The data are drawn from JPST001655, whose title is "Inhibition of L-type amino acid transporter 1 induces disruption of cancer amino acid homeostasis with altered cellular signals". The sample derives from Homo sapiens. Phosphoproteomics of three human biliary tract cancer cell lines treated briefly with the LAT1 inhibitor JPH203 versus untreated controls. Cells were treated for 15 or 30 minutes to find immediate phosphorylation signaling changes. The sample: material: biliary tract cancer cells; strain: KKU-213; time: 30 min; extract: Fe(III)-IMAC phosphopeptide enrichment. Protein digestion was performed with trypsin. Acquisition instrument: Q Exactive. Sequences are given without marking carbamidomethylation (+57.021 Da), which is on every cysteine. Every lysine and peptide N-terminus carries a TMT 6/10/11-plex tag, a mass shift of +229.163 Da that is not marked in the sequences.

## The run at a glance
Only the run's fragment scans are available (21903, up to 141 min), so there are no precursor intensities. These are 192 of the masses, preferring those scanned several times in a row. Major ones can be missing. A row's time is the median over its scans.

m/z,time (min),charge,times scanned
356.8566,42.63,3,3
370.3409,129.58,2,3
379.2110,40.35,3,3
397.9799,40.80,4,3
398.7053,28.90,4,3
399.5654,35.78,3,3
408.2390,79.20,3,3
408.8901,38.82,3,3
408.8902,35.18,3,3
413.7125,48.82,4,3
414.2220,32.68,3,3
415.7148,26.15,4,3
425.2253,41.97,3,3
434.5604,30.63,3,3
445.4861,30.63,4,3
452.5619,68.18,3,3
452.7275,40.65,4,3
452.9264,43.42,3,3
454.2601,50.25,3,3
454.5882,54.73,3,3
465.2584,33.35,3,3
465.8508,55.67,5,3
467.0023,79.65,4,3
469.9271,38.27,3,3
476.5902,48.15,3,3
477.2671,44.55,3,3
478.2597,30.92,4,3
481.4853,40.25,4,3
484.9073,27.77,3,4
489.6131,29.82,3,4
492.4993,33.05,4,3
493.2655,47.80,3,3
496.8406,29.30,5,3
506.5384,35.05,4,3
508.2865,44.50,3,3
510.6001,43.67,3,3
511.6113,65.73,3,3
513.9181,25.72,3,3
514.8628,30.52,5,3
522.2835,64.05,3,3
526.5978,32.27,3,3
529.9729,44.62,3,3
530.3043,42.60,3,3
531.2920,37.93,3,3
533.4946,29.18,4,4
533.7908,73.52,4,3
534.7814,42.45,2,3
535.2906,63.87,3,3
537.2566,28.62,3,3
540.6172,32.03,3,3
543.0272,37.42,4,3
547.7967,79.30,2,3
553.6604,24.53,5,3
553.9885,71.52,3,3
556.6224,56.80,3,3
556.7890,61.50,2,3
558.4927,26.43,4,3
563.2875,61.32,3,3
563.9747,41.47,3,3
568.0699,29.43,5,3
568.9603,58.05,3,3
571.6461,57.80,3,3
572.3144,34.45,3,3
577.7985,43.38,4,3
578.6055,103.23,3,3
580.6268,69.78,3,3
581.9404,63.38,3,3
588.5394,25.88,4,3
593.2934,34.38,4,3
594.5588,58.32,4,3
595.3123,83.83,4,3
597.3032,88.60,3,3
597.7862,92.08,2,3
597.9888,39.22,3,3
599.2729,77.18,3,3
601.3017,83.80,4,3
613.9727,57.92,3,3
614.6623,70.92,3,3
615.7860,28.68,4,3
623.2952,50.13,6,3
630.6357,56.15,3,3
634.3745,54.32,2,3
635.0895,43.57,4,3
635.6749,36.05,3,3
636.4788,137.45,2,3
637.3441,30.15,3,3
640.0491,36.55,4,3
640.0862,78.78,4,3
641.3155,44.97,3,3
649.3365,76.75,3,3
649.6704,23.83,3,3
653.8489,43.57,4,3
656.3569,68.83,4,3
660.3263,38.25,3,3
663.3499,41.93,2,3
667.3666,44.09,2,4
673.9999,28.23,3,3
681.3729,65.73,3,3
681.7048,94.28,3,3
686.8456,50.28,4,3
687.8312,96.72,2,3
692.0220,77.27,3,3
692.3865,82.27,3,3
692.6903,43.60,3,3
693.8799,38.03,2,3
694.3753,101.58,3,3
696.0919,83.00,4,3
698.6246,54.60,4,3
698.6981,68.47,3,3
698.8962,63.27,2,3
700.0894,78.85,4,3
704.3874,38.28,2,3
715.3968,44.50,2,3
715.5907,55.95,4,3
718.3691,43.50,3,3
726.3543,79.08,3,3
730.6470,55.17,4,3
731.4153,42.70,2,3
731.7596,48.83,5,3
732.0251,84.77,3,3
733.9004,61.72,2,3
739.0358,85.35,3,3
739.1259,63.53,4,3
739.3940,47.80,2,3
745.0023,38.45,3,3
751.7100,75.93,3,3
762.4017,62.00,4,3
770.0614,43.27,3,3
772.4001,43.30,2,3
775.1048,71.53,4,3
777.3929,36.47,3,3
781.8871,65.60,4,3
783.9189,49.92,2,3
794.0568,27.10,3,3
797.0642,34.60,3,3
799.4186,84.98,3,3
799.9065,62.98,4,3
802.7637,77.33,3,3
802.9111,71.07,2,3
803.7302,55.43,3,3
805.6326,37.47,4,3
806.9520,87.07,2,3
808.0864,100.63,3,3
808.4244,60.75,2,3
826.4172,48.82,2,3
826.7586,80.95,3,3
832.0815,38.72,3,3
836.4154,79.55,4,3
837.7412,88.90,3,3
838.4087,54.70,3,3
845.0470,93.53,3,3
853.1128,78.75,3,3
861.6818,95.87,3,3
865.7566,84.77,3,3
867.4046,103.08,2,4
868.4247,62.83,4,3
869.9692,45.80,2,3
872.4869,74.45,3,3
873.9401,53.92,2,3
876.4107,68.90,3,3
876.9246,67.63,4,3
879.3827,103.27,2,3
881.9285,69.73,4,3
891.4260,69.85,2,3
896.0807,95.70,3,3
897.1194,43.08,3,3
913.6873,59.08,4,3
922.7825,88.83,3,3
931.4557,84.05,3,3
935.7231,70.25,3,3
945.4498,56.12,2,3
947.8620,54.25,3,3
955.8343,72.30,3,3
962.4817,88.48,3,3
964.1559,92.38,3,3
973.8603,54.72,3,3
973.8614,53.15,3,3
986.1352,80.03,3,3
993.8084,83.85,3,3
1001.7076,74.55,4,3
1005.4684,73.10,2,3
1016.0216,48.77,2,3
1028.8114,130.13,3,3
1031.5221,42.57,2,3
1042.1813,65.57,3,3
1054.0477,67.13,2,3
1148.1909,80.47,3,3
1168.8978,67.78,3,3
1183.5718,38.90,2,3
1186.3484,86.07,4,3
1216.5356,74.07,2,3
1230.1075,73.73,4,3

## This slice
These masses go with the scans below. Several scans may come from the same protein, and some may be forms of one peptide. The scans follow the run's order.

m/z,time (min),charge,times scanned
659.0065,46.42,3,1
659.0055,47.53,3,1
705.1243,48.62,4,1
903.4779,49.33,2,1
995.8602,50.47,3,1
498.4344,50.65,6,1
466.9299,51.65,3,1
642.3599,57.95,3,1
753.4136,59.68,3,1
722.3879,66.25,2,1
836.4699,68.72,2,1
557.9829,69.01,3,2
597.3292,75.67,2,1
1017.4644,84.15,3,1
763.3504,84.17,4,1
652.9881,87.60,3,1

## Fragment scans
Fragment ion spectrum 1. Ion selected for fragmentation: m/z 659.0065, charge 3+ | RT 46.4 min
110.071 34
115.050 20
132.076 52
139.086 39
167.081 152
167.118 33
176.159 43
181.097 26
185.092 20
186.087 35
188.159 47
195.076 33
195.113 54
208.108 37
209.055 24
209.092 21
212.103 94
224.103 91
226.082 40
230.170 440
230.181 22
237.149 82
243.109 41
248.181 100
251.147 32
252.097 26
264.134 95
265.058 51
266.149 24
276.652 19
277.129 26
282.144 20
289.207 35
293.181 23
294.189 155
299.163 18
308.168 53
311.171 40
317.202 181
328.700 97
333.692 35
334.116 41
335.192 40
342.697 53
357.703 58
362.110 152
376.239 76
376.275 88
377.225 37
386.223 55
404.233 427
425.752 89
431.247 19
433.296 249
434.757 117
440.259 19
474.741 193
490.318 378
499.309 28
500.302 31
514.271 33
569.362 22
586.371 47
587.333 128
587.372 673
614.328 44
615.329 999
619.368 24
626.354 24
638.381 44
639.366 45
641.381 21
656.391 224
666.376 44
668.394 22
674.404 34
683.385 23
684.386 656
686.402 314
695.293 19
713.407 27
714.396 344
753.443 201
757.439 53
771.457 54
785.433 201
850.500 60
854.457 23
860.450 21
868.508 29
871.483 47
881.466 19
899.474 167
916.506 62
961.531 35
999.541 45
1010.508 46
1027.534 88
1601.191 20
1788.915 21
Candidate: SSPNVANQPPS[Phospho]PGGK (prob. 0.99)
Labelled peaks: b4 = 615.329; y4 = 587.372; tag ion = 230.170; b2 = 404.233; y3 = 490.318; b5 = 714.396; a5 = 686.402; y2 = 433.296; y5-H3PO4 = 656.391; y6-H3PO4 = 753.443; b6 = 785.433; y7++ = 474.741; b1 = 317.202; b7 = 899.474; y4++ = 294.189; int SP-H2O = 167.081; int PPS[Phospho] = 362.110; a4 = 587.333; y5-H3PO4++ = 328.700; int PN = 212.103; y7-H3PO4++ = 425.752; y1 = 376.275; b8 = 1027.534; y3-NH3++ = 237.149; a2 = 376.239; y7-H3PO4 = 850.500; b2-H2O = 386.223; int PP = 195.113; a6 = 757.439; int PS[Phospho] = 265.058; a7 = 871.483; b8-NH3 = 1010.508; a8 = 999.541; int NQ = 243.109; int PNV = 311.171; y6-H3PO4++ = 377.225; int AN = 186.087; a1 = 289.207; int PP-CO = 167.118; y4-H2O = 569.362; int SP = 185.092; int GG = 115.050; b7-H2O = 881.466

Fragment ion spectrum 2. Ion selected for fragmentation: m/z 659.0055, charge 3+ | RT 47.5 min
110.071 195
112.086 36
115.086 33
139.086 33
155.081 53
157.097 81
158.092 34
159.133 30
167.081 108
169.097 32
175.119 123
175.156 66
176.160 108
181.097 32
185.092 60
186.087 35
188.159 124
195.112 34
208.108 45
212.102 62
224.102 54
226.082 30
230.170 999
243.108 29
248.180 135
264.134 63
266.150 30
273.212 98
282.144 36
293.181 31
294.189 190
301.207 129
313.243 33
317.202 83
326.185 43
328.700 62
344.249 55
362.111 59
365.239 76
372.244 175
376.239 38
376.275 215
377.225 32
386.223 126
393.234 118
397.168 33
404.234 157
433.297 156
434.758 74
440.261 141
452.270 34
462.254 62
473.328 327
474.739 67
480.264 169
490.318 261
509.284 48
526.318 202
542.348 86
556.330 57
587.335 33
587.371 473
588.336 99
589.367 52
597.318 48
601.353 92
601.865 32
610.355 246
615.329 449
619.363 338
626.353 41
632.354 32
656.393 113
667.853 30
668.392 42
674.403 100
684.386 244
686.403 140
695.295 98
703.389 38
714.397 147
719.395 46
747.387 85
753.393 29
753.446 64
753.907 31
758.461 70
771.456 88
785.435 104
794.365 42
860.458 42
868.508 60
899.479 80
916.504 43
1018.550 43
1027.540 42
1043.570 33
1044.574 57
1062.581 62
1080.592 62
Same precursor as scan 1. The peaks in common include scan 1's b7, b8, y1, y2, y3, y4, y4++ and y7++.
Candidate: SSPNVANQPPS[Phospho]PGGK (prob. 0.99)
Labelled peaks: tag ion = 230.170; y4 = 587.371; b4 = 615.329; y3 = 490.318; y1 = 376.275; y4++ = 294.189; b2 = 404.234; y2 = 433.297; b5 = 714.397; a5 = 686.403; b2-H2O = 386.223; y5-H3PO4 = 656.393; b6 = 785.435; b1 = 317.202; b7 = 899.479; y7++ = 474.739; y6-H3PO4 = 753.446; int PGG = 212.102; y5-H3PO4++ = 328.700; int PPS[Phospho] = 362.111; b4-H2O = 597.318; b8 = 1027.540; a2 = 376.239; a4 = 587.335; y6-H3PO4++ = 377.225

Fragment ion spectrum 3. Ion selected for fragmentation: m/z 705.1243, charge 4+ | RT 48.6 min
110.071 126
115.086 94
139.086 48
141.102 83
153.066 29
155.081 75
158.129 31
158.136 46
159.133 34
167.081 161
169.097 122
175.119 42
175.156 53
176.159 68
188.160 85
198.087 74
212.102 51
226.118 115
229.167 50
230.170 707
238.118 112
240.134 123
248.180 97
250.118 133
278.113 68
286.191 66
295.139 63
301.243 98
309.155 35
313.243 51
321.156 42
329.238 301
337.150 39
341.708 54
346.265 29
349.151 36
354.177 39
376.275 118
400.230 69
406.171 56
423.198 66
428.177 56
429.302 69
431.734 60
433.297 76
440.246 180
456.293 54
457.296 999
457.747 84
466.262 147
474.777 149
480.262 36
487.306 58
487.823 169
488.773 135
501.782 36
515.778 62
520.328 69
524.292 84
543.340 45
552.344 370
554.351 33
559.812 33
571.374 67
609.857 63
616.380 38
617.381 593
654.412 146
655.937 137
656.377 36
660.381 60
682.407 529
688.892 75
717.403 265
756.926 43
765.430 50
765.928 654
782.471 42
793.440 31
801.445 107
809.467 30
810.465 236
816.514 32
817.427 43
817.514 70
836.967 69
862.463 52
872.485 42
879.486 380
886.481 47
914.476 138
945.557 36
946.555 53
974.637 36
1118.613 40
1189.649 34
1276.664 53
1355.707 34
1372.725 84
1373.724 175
Candidate: VQPQQS[Phospho]PAAAPGGTDEKPSGK (prob. 0.99)
Labelled peaks: b2 = 457.296; tag ion = 230.170; y11++ = 765.928; y4 = 617.381; b4 = 682.407; b6-H3PO4 = 879.486; y6++ = 552.344; b1 = 329.238; y10++ = 717.403; b5 = 810.465; y5++ = 487.823; a4 = 654.412; int PAA = 240.134; int PA = 169.097; y1 = 376.275; int QP = 226.118; y12++ = 801.445; a1 = 301.243; int PA-CO = 141.102; y2 = 433.297; int PG = 155.081; y9++ = 688.892; a2 = 429.302; y3 = 520.328; y13++ = 836.967; y7++ = 609.857; y8++ = 660.381; int EK = 487.306; int PGGTD = 428.177; int PGG = 212.102; y6-H2O++ = 543.340; y11-H2O++ = 756.926; y14++ = 872.485; a5 = 782.471; b9-H3PO4 = 1118.613; int QPQ = 354.177; y5 = 974.637; b10-H3PO4 = 1189.649; b3 = 554.351; b5-NH3 = 793.440

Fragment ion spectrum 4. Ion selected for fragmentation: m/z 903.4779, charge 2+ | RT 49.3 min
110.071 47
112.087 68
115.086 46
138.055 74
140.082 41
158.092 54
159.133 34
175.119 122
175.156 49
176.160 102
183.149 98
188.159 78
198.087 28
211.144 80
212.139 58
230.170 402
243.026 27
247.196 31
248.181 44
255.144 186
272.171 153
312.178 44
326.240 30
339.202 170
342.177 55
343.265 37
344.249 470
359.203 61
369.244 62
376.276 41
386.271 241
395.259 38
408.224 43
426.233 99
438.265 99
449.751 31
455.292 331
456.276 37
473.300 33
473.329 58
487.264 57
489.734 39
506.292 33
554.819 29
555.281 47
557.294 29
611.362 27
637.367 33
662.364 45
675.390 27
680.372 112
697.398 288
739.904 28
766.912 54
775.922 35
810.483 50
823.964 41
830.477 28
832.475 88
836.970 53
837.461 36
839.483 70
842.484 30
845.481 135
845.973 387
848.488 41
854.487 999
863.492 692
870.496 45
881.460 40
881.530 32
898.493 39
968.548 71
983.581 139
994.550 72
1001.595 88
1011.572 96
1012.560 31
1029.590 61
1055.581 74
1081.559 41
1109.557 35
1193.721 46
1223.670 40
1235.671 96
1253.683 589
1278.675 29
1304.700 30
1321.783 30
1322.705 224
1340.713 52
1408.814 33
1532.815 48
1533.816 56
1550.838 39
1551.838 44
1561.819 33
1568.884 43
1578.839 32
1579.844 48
Candidate: RS[Phospho]PTSSAIPLQSPR (prob. 0.90); alternatively RSPT[Phospho]SSAIPLQSPR (prob. 0.10)
Too few site-determining ions to place the modification firmly.
Labelled peaks for the leading candidate: p-H3PO4++ = 854.487; y12 = 1253.683; tag ion = 230.170; b2-H3PO4 = 455.292; y6 = 697.398; b1 = 386.271; y13-H3PO4 = 1322.705; y2-NH3 = 255.144; int PLQ = 339.202; y2 = 272.171; y1 = 175.119; y6-NH3 = 680.372; int PLQS = 426.233; int IP-CO = 183.149; b8-H3PO4 = 1011.572; y12-H2O = 1235.671; int IP = 211.144; y10 = 1055.581; y9 = 968.548; immonium R-NH3 = 112.087; y3 = 359.203; y4 = 487.264; y3-NH3 = 342.177; y1-NH3 = 158.092; y7 = 810.483; b8++ = 555.281; a8 = 1081.559; b7-H2O++ = 489.734; b7-H3PO4 = 898.493; b8 = 1109.557; b8-H3PO4++ = 506.292; b7-H3PO4++ = 449.751; b9-H3PO4++ = 554.819; int PTSSAI = 557.294; b11-H3PO4++ = 675.390; b10-H3PO4++ = 611.362

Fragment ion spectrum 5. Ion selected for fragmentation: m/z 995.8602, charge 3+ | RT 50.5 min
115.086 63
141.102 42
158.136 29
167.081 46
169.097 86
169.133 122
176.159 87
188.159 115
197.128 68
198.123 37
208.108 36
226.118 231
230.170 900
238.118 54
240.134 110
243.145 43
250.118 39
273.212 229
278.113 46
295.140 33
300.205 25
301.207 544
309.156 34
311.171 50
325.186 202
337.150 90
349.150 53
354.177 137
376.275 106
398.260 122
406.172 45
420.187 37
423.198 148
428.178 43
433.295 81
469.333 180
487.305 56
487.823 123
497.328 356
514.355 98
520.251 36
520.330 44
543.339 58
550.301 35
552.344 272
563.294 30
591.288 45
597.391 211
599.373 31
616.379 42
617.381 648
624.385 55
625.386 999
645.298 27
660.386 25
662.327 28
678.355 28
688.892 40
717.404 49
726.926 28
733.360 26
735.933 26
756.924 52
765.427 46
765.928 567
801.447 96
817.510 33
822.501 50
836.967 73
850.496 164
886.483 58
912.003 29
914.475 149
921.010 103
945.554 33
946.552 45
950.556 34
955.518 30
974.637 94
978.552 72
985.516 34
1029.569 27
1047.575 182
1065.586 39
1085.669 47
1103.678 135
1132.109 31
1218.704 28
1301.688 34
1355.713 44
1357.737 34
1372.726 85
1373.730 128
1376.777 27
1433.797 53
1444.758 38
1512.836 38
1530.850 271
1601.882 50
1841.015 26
Compared with scan 3, the neutral mass is about 168.09 Da heavier. The peaks in common include that scan's y5++, y6++, y8++, y9++, y10++, y11++, y12++ and y13++. Shifted by that mass: scan 3's b1 to 497.328 (b3 here), b2 to 625.386 (b4 here), b4 to 850.496 (b6 here), b5 to 978.552 (b7 here).
Candidate: APVQPQQS[Phospho]PAAAPGGTDEKPSGK (prob. 0.99)
Labelled peaks: b4 = 625.386; tag ion = 230.170; y4 = 617.381; y11++ = 765.928; b1 = 301.207; b3 = 497.328; y6++ = 552.344; y11 = 1530.850; int QP = 226.118; a1 = 273.212; a4 = 597.391; int PVQ = 325.186; b8-H3PO4 = 1047.575; a3 = 469.333; b6 = 850.496; int QPQ = 354.177; y6 = 1103.678; y5++ = 487.823; int PV-CO = 169.133; b2 = 398.260; int PAA = 240.134; y1 = 376.275; y15++ = 921.010; y12++ = 801.447; y5 = 974.637; int PA = 169.097; y2 = 433.295; y13++ = 836.967; b7 = 978.552; int PV = 197.128; y6-H2O++ = 543.339; int EK = 487.305; y10 = 1433.797; y11-H2O++ = 756.924; a6 = 822.501; int PAAA = 311.171; y12 = 1601.882; y10++ = 717.404; y6-H2O = 1085.669; y3 = 520.330; int PGGTD = 428.178; int PA-CO = 141.102; y9++ = 688.892; y11-H2O = 1512.836; int QP-CO = 198.123; int PVQPQ = 550.301; a7 = 950.556; b12-H3PO4 = 1357.737; y19-H3PO4++ = 1132.109; y4-H2O = 599.373; y16-H3PO4++ = 955.518; y15-H2O++ = 912.003; y7 = 1218.704; int PVQPQQ = 678.355; y9 = 1376.777; y15 = 1841.015; y8++ = 660.386

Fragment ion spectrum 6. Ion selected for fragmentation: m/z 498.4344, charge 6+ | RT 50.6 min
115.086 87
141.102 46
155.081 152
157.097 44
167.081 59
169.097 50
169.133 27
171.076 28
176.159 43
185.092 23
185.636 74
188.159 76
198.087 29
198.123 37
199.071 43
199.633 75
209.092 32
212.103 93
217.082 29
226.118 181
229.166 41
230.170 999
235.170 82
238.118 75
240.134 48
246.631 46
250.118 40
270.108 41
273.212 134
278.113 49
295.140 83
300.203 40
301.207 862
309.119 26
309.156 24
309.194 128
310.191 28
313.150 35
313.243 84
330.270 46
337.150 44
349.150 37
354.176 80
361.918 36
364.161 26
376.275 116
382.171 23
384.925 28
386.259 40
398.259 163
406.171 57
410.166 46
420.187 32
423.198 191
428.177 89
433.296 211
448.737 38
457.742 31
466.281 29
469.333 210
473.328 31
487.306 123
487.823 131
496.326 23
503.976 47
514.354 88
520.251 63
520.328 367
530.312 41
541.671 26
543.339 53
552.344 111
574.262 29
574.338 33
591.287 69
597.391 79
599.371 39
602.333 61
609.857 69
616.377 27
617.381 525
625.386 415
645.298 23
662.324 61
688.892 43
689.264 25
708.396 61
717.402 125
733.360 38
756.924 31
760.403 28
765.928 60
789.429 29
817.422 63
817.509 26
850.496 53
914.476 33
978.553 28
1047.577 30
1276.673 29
The same neutral mass as scan 5, at another charge and at about the same time. Recurring here: that scan's y2, y3, y4, y5++, y6++, y9++, y10++ and y11++.
Candidate: APVQPQQS[Phospho]PAAAPGGTDEKPSGK (prob. 0.99)
Labelled peaks: tag ion = 230.170; b1 = 301.207; y4 = 617.381; b4 = 625.386; y3 = 520.328; y2 = 433.296; a3 = 469.333; int QP = 226.118; b2 = 398.259; int PG = 155.081; a1 = 273.212; y5++ = 487.823; y4++ = 309.194; y10++ = 717.402; int EK = 487.306; y1 = 376.275; y6++ = 552.344; int PGG = 212.103; int PGGTD = 428.177; int QPQ = 354.176; a4 = 597.391; y7++ = 609.857; int DEK = 602.333; y10-H2O++ = 708.396; y11++ = 765.928; int PS-H2O = 167.081; y6-H2O++ = 543.339; b6 = 850.496; int PA = 169.097; int PAA = 240.134; int PA-CO = 141.102; int PS-CO = 157.097; int TD-H2O = 199.071; y9++ = 688.892; y4-H2O = 599.371; int QP-CO = 198.123; int PGGT = 313.150; y11-H2O++ = 756.924; b8-H3PO4 = 1047.577; int TD = 217.082; b7 = 978.553; int PQQS[Phospho]PA = 689.264; int PS = 185.092

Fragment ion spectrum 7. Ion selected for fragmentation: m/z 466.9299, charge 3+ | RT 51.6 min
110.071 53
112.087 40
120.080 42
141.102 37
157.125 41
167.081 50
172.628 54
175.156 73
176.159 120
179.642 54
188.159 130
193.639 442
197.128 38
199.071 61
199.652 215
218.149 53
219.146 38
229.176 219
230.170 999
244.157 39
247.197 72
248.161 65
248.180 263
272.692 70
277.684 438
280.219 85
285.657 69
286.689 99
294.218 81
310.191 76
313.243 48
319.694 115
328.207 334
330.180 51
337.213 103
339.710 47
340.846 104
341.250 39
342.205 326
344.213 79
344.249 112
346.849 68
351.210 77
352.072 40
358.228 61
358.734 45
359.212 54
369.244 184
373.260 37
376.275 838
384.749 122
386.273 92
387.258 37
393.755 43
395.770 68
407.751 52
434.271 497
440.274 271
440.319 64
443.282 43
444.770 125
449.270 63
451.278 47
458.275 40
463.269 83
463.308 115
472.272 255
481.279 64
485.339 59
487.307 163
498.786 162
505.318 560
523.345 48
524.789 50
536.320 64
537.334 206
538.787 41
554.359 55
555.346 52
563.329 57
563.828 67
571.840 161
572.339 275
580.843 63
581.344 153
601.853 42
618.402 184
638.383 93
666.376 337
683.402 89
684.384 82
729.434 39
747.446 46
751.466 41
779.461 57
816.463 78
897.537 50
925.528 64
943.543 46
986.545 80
Candidate: RVS[Phospho]ELEK (prob. 0.99)
Labelled peaks: tag ion = 230.170; y1 = 376.275; y2 = 505.318; p-H3PO4+++ = 434.271; b1++ = 193.639; b3-H3PO4++ = 277.684; b4-H3PO4++ = 342.205; y3 = 618.402; y2-H2O = 487.307; b1 = 386.273; b4-H3PO4 = 683.402; b6-H3PO4++ = 463.269; y5-H3PO4 = 816.463; b6-H3PO4 = 925.528; b2 = 485.339; b3-H3PO4 = 554.359; y4 = 747.446; y6-H3PO4++ = 458.275; immonium R-NH3 = 112.087; y4-H2O = 729.434; y2-H2O++ = 244.157

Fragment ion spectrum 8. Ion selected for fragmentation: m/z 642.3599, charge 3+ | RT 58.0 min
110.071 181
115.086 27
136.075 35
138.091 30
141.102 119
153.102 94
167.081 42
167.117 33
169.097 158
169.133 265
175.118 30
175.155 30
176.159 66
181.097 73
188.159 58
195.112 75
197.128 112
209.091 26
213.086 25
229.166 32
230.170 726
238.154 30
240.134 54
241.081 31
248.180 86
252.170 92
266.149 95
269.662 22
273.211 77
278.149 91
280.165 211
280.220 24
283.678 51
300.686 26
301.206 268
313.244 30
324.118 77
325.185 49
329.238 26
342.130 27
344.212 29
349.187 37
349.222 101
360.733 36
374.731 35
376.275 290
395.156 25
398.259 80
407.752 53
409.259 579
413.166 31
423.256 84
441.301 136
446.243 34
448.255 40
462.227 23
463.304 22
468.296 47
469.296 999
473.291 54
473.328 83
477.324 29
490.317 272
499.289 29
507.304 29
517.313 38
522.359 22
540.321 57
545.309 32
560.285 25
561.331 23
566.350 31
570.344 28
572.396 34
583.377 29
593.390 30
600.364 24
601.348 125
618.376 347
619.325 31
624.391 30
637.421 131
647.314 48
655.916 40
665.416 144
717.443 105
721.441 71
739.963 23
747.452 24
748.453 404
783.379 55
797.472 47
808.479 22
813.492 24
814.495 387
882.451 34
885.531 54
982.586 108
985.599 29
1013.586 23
Candidate: APAPVT[Phospho]PPAPVQNK (prob. 0.99)
Labelled peaks: b3 = 469.296; tag ion = 230.170; b6-H3PO4 = 748.453; y5 = 814.495; y3 = 618.376; y1 = 376.275; y2 = 490.317; b1 = 301.206; int PV-CO = 169.133; int PA = 169.097; b5 = 665.416; a3 = 441.301; a5 = 637.421; y3-NH3 = 601.348; int PA-CO = 141.102; int PV = 197.128; y7 = 982.586; y4 = 717.443; int PAP = 266.149; b2 = 398.259; a1 = 273.211; int PP = 195.112; y8++ = 540.321; y6 = 885.531; y2-NH3 = 473.291; y5++ = 407.752; int PVQ = 325.185; y5-NH3 = 797.472; int PP-CO = 167.117; b4 = 566.350; y3-H2O = 600.364; b9-H3PO4 = 1013.586

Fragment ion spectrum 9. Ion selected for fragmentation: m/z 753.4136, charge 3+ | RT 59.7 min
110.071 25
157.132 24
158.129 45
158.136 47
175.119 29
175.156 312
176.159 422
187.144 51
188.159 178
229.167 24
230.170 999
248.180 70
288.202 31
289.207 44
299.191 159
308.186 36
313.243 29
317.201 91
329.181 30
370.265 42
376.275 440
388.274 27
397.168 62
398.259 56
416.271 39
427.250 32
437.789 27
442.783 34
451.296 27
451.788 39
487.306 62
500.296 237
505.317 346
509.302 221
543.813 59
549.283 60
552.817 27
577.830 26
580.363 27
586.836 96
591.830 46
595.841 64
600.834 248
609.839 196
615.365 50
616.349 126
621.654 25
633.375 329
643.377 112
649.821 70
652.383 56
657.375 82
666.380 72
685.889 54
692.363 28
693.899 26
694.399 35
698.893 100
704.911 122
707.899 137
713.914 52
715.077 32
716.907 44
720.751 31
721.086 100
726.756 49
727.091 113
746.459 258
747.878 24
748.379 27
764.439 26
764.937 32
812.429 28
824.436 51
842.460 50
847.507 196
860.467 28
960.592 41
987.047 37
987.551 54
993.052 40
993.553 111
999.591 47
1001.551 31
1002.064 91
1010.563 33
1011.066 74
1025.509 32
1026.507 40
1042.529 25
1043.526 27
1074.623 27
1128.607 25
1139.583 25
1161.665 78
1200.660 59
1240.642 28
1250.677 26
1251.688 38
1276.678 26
Candidate: S[Phospho]VKEDSNLTLQEK (prob. 0.99)
Labelled peaks: tag ion = 230.170; y1 = 376.275; y2 = 505.317; y3 = 633.375; y4 = 746.459; b7-H3PO4++ = 600.834; b5-H3PO4++ = 500.296; y5 = 847.507; b9-H3PO4++ = 707.899; y3-NH3 = 616.349; b8-H3PO4++ = 657.375; y8 = 1161.665; b7++ = 649.821; b1 = 397.168; y2-H2O = 487.306; b5++ = 549.283; b6-H3PO4++ = 543.813; b7-H3PO4 = 1200.660; b2-H3PO4 = 398.259; y3-H2O = 615.365; b5-H3PO4 = 999.591; y6 = 960.592; y3-H2O++ = 308.186; b4-H3PO4++ = 442.783; b10-H3PO4++ isotope = 764.937; b3++ = 427.250; p-H3PO4+++ = 720.751; int NLT = 329.181; b9-NH3++ = 748.379; y7 = 1074.623; b10-H3PO4++ = 764.439; b9-H2O++ = 747.878

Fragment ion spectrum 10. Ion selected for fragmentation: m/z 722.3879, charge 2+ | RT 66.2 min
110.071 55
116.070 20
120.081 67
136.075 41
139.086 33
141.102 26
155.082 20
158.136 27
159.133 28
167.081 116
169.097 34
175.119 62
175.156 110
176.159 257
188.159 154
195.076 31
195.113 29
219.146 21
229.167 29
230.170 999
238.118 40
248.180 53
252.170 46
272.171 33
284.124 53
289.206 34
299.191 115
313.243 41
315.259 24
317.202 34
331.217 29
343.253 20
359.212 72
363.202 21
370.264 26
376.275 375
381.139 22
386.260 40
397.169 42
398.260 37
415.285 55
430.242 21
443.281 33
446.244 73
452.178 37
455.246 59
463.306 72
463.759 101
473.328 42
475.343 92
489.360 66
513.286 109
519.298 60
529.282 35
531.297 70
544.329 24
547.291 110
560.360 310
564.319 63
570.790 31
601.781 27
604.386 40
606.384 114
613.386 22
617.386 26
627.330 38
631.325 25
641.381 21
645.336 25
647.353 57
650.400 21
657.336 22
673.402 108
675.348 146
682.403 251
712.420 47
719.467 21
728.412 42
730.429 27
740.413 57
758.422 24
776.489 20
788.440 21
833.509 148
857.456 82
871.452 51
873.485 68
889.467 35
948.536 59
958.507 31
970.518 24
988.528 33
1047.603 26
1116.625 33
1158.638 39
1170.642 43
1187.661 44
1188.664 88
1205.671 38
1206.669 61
Candidate: S[Phospho]VDGGLMVK (prob. 0.99)
Labelled peaks: tag ion = 230.170; y1 = 376.275; y6 = 833.509; y3 = 606.384; b3-H3PO4 = 513.286; p-H3PO4++ = 673.402; y2 = 475.343; y7 = 948.536; b6-H3PO4 = 740.413; b7-H3PO4 = 871.452; b1 = 397.169; b5-H3PO4 = 627.330; b2-H3PO4 = 398.260; y8 = 1047.603; b8-H3PO4 = 970.518; y4 = 719.467; y5 = 776.489

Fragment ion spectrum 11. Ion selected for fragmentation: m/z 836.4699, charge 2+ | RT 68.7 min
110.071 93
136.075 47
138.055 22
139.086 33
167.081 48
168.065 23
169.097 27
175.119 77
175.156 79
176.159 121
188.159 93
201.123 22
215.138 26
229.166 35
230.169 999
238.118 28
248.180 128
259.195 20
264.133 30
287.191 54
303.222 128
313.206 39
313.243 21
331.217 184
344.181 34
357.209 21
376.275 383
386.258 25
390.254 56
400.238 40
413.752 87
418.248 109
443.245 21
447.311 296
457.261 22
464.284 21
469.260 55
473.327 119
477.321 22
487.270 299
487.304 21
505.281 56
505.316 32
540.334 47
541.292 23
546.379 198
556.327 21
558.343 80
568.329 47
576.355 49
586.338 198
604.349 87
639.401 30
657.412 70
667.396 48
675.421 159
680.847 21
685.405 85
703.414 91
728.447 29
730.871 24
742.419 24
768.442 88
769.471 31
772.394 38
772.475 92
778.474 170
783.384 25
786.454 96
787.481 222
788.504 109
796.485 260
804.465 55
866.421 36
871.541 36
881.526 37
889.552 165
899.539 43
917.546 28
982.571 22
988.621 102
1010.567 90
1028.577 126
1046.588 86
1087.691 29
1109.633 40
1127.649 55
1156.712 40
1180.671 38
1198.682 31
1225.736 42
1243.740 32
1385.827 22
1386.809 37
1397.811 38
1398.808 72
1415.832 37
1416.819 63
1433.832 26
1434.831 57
Candidate: TSS[Phospho]VVTLEVAK (prob. 0.98)
Labelled peaks: tag ion = 230.169; y1 = 376.275; b3-H3PO4 = 487.270; y2 = 447.311; p-H3PO4++ = 787.481; b4-H3PO4 = 586.338; y3 = 546.379; b1 = 331.217; y6 = 889.552; y4 = 675.421; a1 = 303.222; b8-H3PO4 = 1028.577; y5 = 788.504; b2 = 418.248; y7 = 988.621; b6-H3PO4 = 786.454; b5-H3PO4 = 685.405; y4-H2O = 657.412; a2 = 390.254; b9-H3PO4 = 1127.649; b7-H3PO4 = 899.539; y9-H3PO4 = 1156.712; b2-H2O = 400.238; b6-H2O = 866.421; y6-H2O = 871.541; int TLE = 344.181; y10-H3PO4 = 1243.740; b10-H3PO4 = 1198.682; y8 = 1087.691; int TL = 215.138; b5 = 783.384; int VT = 201.123; int VTLE = 443.245

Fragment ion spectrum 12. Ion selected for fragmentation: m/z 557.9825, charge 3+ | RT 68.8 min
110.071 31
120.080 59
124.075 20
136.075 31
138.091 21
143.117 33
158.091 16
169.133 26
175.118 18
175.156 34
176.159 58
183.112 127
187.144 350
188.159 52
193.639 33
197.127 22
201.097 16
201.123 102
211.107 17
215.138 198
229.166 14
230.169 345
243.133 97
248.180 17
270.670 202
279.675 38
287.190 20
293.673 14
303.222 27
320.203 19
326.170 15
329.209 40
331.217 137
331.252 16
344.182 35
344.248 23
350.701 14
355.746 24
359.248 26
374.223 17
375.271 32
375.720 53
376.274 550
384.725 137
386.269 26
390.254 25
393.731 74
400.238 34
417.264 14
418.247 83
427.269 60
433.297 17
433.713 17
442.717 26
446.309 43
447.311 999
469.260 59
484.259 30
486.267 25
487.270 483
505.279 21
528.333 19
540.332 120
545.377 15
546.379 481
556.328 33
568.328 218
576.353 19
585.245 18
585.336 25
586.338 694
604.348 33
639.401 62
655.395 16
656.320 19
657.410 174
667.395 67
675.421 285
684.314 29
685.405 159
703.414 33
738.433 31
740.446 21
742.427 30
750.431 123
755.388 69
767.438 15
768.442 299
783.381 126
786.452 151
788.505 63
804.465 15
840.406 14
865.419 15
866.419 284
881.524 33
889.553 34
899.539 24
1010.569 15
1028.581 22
The same neutral mass as scan 11, in a different charge state and at about the same time. Recurring here: scan 11's b2, b5, y1, y2, y3, y4, y5 and y6.
Candidate: TSS[Phospho]VVTLEVAK (prob. 0.95)
Labelled peaks: y2 = 447.311; b4-H3PO4 = 586.338; y1 = 376.274; b3-H3PO4 = 487.270; y3 = 546.379; int TL-CO = 187.144; tag ion = 230.169; y4 = 675.421; b6-H2O = 866.419; int TL = 215.138; y4-H2O = 657.410; b5-H3PO4 = 685.405; b6-H3PO4 = 786.452; b1 = 331.217; int VT-H2O = 183.112; b5 = 783.381; int VT = 201.123; int LE = 243.133; b2 = 418.247; a5 = 755.388; y5 = 788.505; y4-H2O++ = 329.209; int TLE = 344.182; y6 = 889.553; b2-H2O = 400.238; b4 = 684.314; a1 = 303.222; y1-NH3 = 359.248; a2 = 390.254; b7-H3PO4 = 899.539; b8-H3PO4 = 1028.581; int TL-H2O = 197.127; a4 = 656.320; b3 = 585.245; int TLE-H2O = 326.170

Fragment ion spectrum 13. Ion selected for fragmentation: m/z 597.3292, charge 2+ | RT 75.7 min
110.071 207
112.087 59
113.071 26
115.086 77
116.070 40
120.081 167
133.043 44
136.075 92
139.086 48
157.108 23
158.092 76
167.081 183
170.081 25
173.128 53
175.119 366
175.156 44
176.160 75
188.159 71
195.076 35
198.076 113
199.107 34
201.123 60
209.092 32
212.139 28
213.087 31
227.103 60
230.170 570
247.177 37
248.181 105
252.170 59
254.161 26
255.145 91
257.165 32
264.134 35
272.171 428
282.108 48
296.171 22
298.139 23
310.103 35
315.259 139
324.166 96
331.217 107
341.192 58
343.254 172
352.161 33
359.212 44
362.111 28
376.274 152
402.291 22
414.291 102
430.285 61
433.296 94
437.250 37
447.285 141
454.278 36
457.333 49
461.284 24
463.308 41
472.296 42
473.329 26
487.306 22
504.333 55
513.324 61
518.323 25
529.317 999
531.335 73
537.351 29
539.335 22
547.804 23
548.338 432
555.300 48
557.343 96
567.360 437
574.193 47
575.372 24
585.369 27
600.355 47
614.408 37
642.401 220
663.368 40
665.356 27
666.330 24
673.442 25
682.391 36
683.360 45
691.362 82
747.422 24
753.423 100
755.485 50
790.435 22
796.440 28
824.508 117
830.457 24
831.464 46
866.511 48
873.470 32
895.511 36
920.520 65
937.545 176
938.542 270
Candidate: LADILS[Phospho]PR (prob. 0.99)
Labelled peaks: b3 = 529.317; tag ion = 230.170; y5-H3PO4 = 567.360; p-H3PO4++ = 548.338; y2 = 272.171; y1 = 175.119; b4 = 642.401; b1 = 343.254; a1 = 315.259; b6-H3PO4 = 824.508; b2 = 414.291; y7-H3PO4 = 753.423; y5-H2O++ = 324.166; y2-NH3 = 255.145; y1-NH3 = 158.092; immonium R-NH3 = 112.087; y3-H3PO4 = 341.192; b5 = 755.485; a4 = 614.408; y4-H3PO4 = 454.278; y6-H3PO4 = 682.391; y2-H2O = 254.161; y1-H2O = 157.108

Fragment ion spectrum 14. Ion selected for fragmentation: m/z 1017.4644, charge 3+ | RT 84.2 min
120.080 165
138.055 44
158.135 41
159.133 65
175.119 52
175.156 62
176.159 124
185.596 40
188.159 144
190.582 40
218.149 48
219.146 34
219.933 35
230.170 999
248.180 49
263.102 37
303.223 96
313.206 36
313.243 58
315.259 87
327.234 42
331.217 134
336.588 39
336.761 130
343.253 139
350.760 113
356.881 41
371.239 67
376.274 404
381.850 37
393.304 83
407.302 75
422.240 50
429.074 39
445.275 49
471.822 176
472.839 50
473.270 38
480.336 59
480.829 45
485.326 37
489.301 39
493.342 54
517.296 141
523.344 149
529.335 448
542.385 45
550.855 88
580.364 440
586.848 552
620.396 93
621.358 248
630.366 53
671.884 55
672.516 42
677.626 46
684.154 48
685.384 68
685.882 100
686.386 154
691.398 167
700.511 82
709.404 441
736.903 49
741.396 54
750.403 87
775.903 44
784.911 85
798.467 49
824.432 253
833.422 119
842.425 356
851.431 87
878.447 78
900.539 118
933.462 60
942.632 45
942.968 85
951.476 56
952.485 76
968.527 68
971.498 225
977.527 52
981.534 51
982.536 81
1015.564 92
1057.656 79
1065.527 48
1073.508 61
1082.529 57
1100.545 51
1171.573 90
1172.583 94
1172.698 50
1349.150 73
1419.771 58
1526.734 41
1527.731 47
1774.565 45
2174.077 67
Candidate: LKLEDDS[Phospho]EES[Phospho]DAEFDEGFK (prob. 0.99)
Labelled peaks: tag ion = 230.170; b6++ = 586.848; b5++ = 529.335; y4 = 709.404; y3 = 580.364; y1 = 376.274; y5 = 824.432; b7-H3PO4++ = 621.358; y6 = 971.498; b4++ = 471.822; y4-H2O = 691.398; immonium F = 120.080; b8-H3PO4++ isotope = 686.386; y2 = 523.344; b1 = 343.253; b2++ = 350.760; b8-H3PO4++ = 685.882; y8 isotope = 1172.583; y8 = 1171.573; a1 = 315.259; b9-H3PO4++ = 750.403; b2 = 700.511; b5 = 1057.656; b3++ = 407.302; y7-H2O = 1082.529; y7 = 1100.545; b6 = 1172.698; b4 = 942.632; a2 = 672.516; int FD = 263.102

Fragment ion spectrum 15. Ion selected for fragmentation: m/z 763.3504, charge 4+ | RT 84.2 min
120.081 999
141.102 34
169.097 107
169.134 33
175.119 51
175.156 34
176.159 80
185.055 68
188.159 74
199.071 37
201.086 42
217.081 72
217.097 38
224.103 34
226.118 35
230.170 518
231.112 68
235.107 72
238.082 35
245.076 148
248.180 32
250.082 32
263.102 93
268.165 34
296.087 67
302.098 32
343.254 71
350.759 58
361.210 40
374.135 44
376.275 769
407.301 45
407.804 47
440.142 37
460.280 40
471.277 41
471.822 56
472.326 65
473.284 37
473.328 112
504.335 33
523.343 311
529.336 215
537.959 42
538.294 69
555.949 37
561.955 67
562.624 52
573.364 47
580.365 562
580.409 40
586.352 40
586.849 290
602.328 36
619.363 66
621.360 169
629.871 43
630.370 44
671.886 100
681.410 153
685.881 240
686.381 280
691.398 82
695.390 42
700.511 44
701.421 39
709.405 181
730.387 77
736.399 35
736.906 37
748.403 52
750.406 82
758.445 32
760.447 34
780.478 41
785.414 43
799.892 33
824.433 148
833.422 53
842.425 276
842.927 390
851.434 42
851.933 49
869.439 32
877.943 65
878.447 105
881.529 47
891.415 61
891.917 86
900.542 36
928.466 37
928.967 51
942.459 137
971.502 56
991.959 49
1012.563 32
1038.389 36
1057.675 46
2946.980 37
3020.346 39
Same neutral mass as scan 14, in a different charge state and at about the same time. The peaks in common include that scan's b5++, b6++, y1, y2, y3, y4, y5 and y6.
Candidate: LKLEDDS[Phospho]EES[Phospho]DAEFDEGFK (prob. 0.99)
Labelled peaks: immonium F = 120.081; y1 = 376.275; y3 = 580.365; tag ion = 230.170; y2 = 523.343; b6++ = 586.849; b8-H3PO4++ isotope = 686.381; b8-H3PO4++ = 685.881; b5++ = 529.336; y4 = 709.405; b7-H3PO4++ = 621.360; int ED = 245.076; y5 = 824.433; int FD = 263.102; b11-H3PO4++ isotope = 891.917; b9-H3PO4++ = 750.406; y4-H2O = 691.398; int FD-CO = 235.107; int ED-CO = 217.081; b1 = 343.254; b4++ isotope = 472.326; b11-H3PO4++ = 891.415; b2++ = 350.759; b4++ = 471.822; y6 = 971.502; b3++ isotope = 407.804; b3++ = 407.301; b2 = 700.511; int AE = 201.086; int DEG = 302.098

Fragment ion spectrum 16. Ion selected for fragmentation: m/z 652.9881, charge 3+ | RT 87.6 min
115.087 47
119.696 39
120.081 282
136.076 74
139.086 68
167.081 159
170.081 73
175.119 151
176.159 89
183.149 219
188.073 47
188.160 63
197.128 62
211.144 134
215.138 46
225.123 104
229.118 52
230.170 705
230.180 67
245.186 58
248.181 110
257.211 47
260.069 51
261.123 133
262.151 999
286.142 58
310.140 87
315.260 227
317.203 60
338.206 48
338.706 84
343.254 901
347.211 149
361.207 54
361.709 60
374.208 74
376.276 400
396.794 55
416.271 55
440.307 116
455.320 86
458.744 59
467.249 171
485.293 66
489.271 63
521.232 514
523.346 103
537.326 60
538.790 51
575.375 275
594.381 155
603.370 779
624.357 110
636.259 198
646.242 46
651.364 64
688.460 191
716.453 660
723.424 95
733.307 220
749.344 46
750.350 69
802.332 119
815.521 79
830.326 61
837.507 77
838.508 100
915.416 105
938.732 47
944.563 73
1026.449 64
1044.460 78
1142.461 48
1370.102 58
Candidate: LPYLVELS[Phospho]PDGSDSR (prob. 0.99)
Labelled peaks: y2 = 262.151; b1 = 343.254; b3 = 603.370; tag ion = 230.170; b4 = 716.453; y5 = 521.232; a3 = 575.375; a1 = 315.260; y7 = 733.307; y6 = 636.259; a4 = 688.460; y1 = 175.119; int PY = 261.123; y8-H3PO4 = 802.332; b2 = 440.307; y9-H3PO4 = 915.416; b5 = 815.521; y10-H3PO4 = 1044.460; int PYL = 374.208; immonium Y = 136.076; b6 = 944.563; int VE = 229.118

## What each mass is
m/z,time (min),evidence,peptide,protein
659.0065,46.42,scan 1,SSPNVANQPPS[Phospho]PGGK,AFDN
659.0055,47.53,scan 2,SSPNVANQPPS[Phospho]PGGK,AFDN
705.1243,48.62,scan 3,VQPQQS[Phospho]PAAAPGGTDEKPSGK,PSMD2
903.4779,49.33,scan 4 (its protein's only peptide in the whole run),RS[Phospho]PTSSAIPLQSPR (site uncertain),MTUS1 (rests on one peptide)
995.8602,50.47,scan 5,APVQPQQS[Phospho]PAAAPGGTDEKPSGK,PSMD2
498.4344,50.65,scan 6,APVQPQQS[Phospho]PAAAPGGTDEKPSGK,PSMD2
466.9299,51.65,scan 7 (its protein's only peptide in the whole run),RVS[Phospho]ELEK,CNTRL (or a close relative) (rests on one peptide)
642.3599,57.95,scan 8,APAPVT[Phospho]PPAPVQNK,ERCC6
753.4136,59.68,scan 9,S[Phospho]VKEDSNLTLQEK,IQGAP1
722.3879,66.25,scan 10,S[Phospho]VDGGLMVK,AFDN
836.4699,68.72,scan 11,TSS[Phospho]VVTLEVAK,AFDN
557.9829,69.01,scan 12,TSS[Phospho]VVTLEVAK,AFDN
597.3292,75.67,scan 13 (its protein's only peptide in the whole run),LADILS[Phospho]PR,ARHGEF17 (rests on one peptide)
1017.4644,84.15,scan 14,LKLEDDS[Phospho]EES[Phospho]DAEFDEGFK,ERCC6
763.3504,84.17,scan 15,LKLEDDS[Phospho]EES[Phospho]DAEFDEGFK,ERCC6
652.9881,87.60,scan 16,LPYLVELS[Phospho]PDGSDSR,a variant or close relative of AFDN

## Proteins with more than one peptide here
- Scans 1, 2, 10, 11, 12 and 16: 4 peptides of Afadin (AFDN, P55196) or of its close relatives.
- Scans 3, 5 and 6: 2 peptides of 26S proteasome non-ATPase regulatory subunit 2 (PSMD2, Q13200). These scans cover residues 9-31 of its 908 residues.
- Scans 8, 14 and 15: 2 peptides of DNA excision repair protein ERCC-6 (ERCC6, Q03468). These scans cover residues 298-311 and 480-498 of its 1493 residues.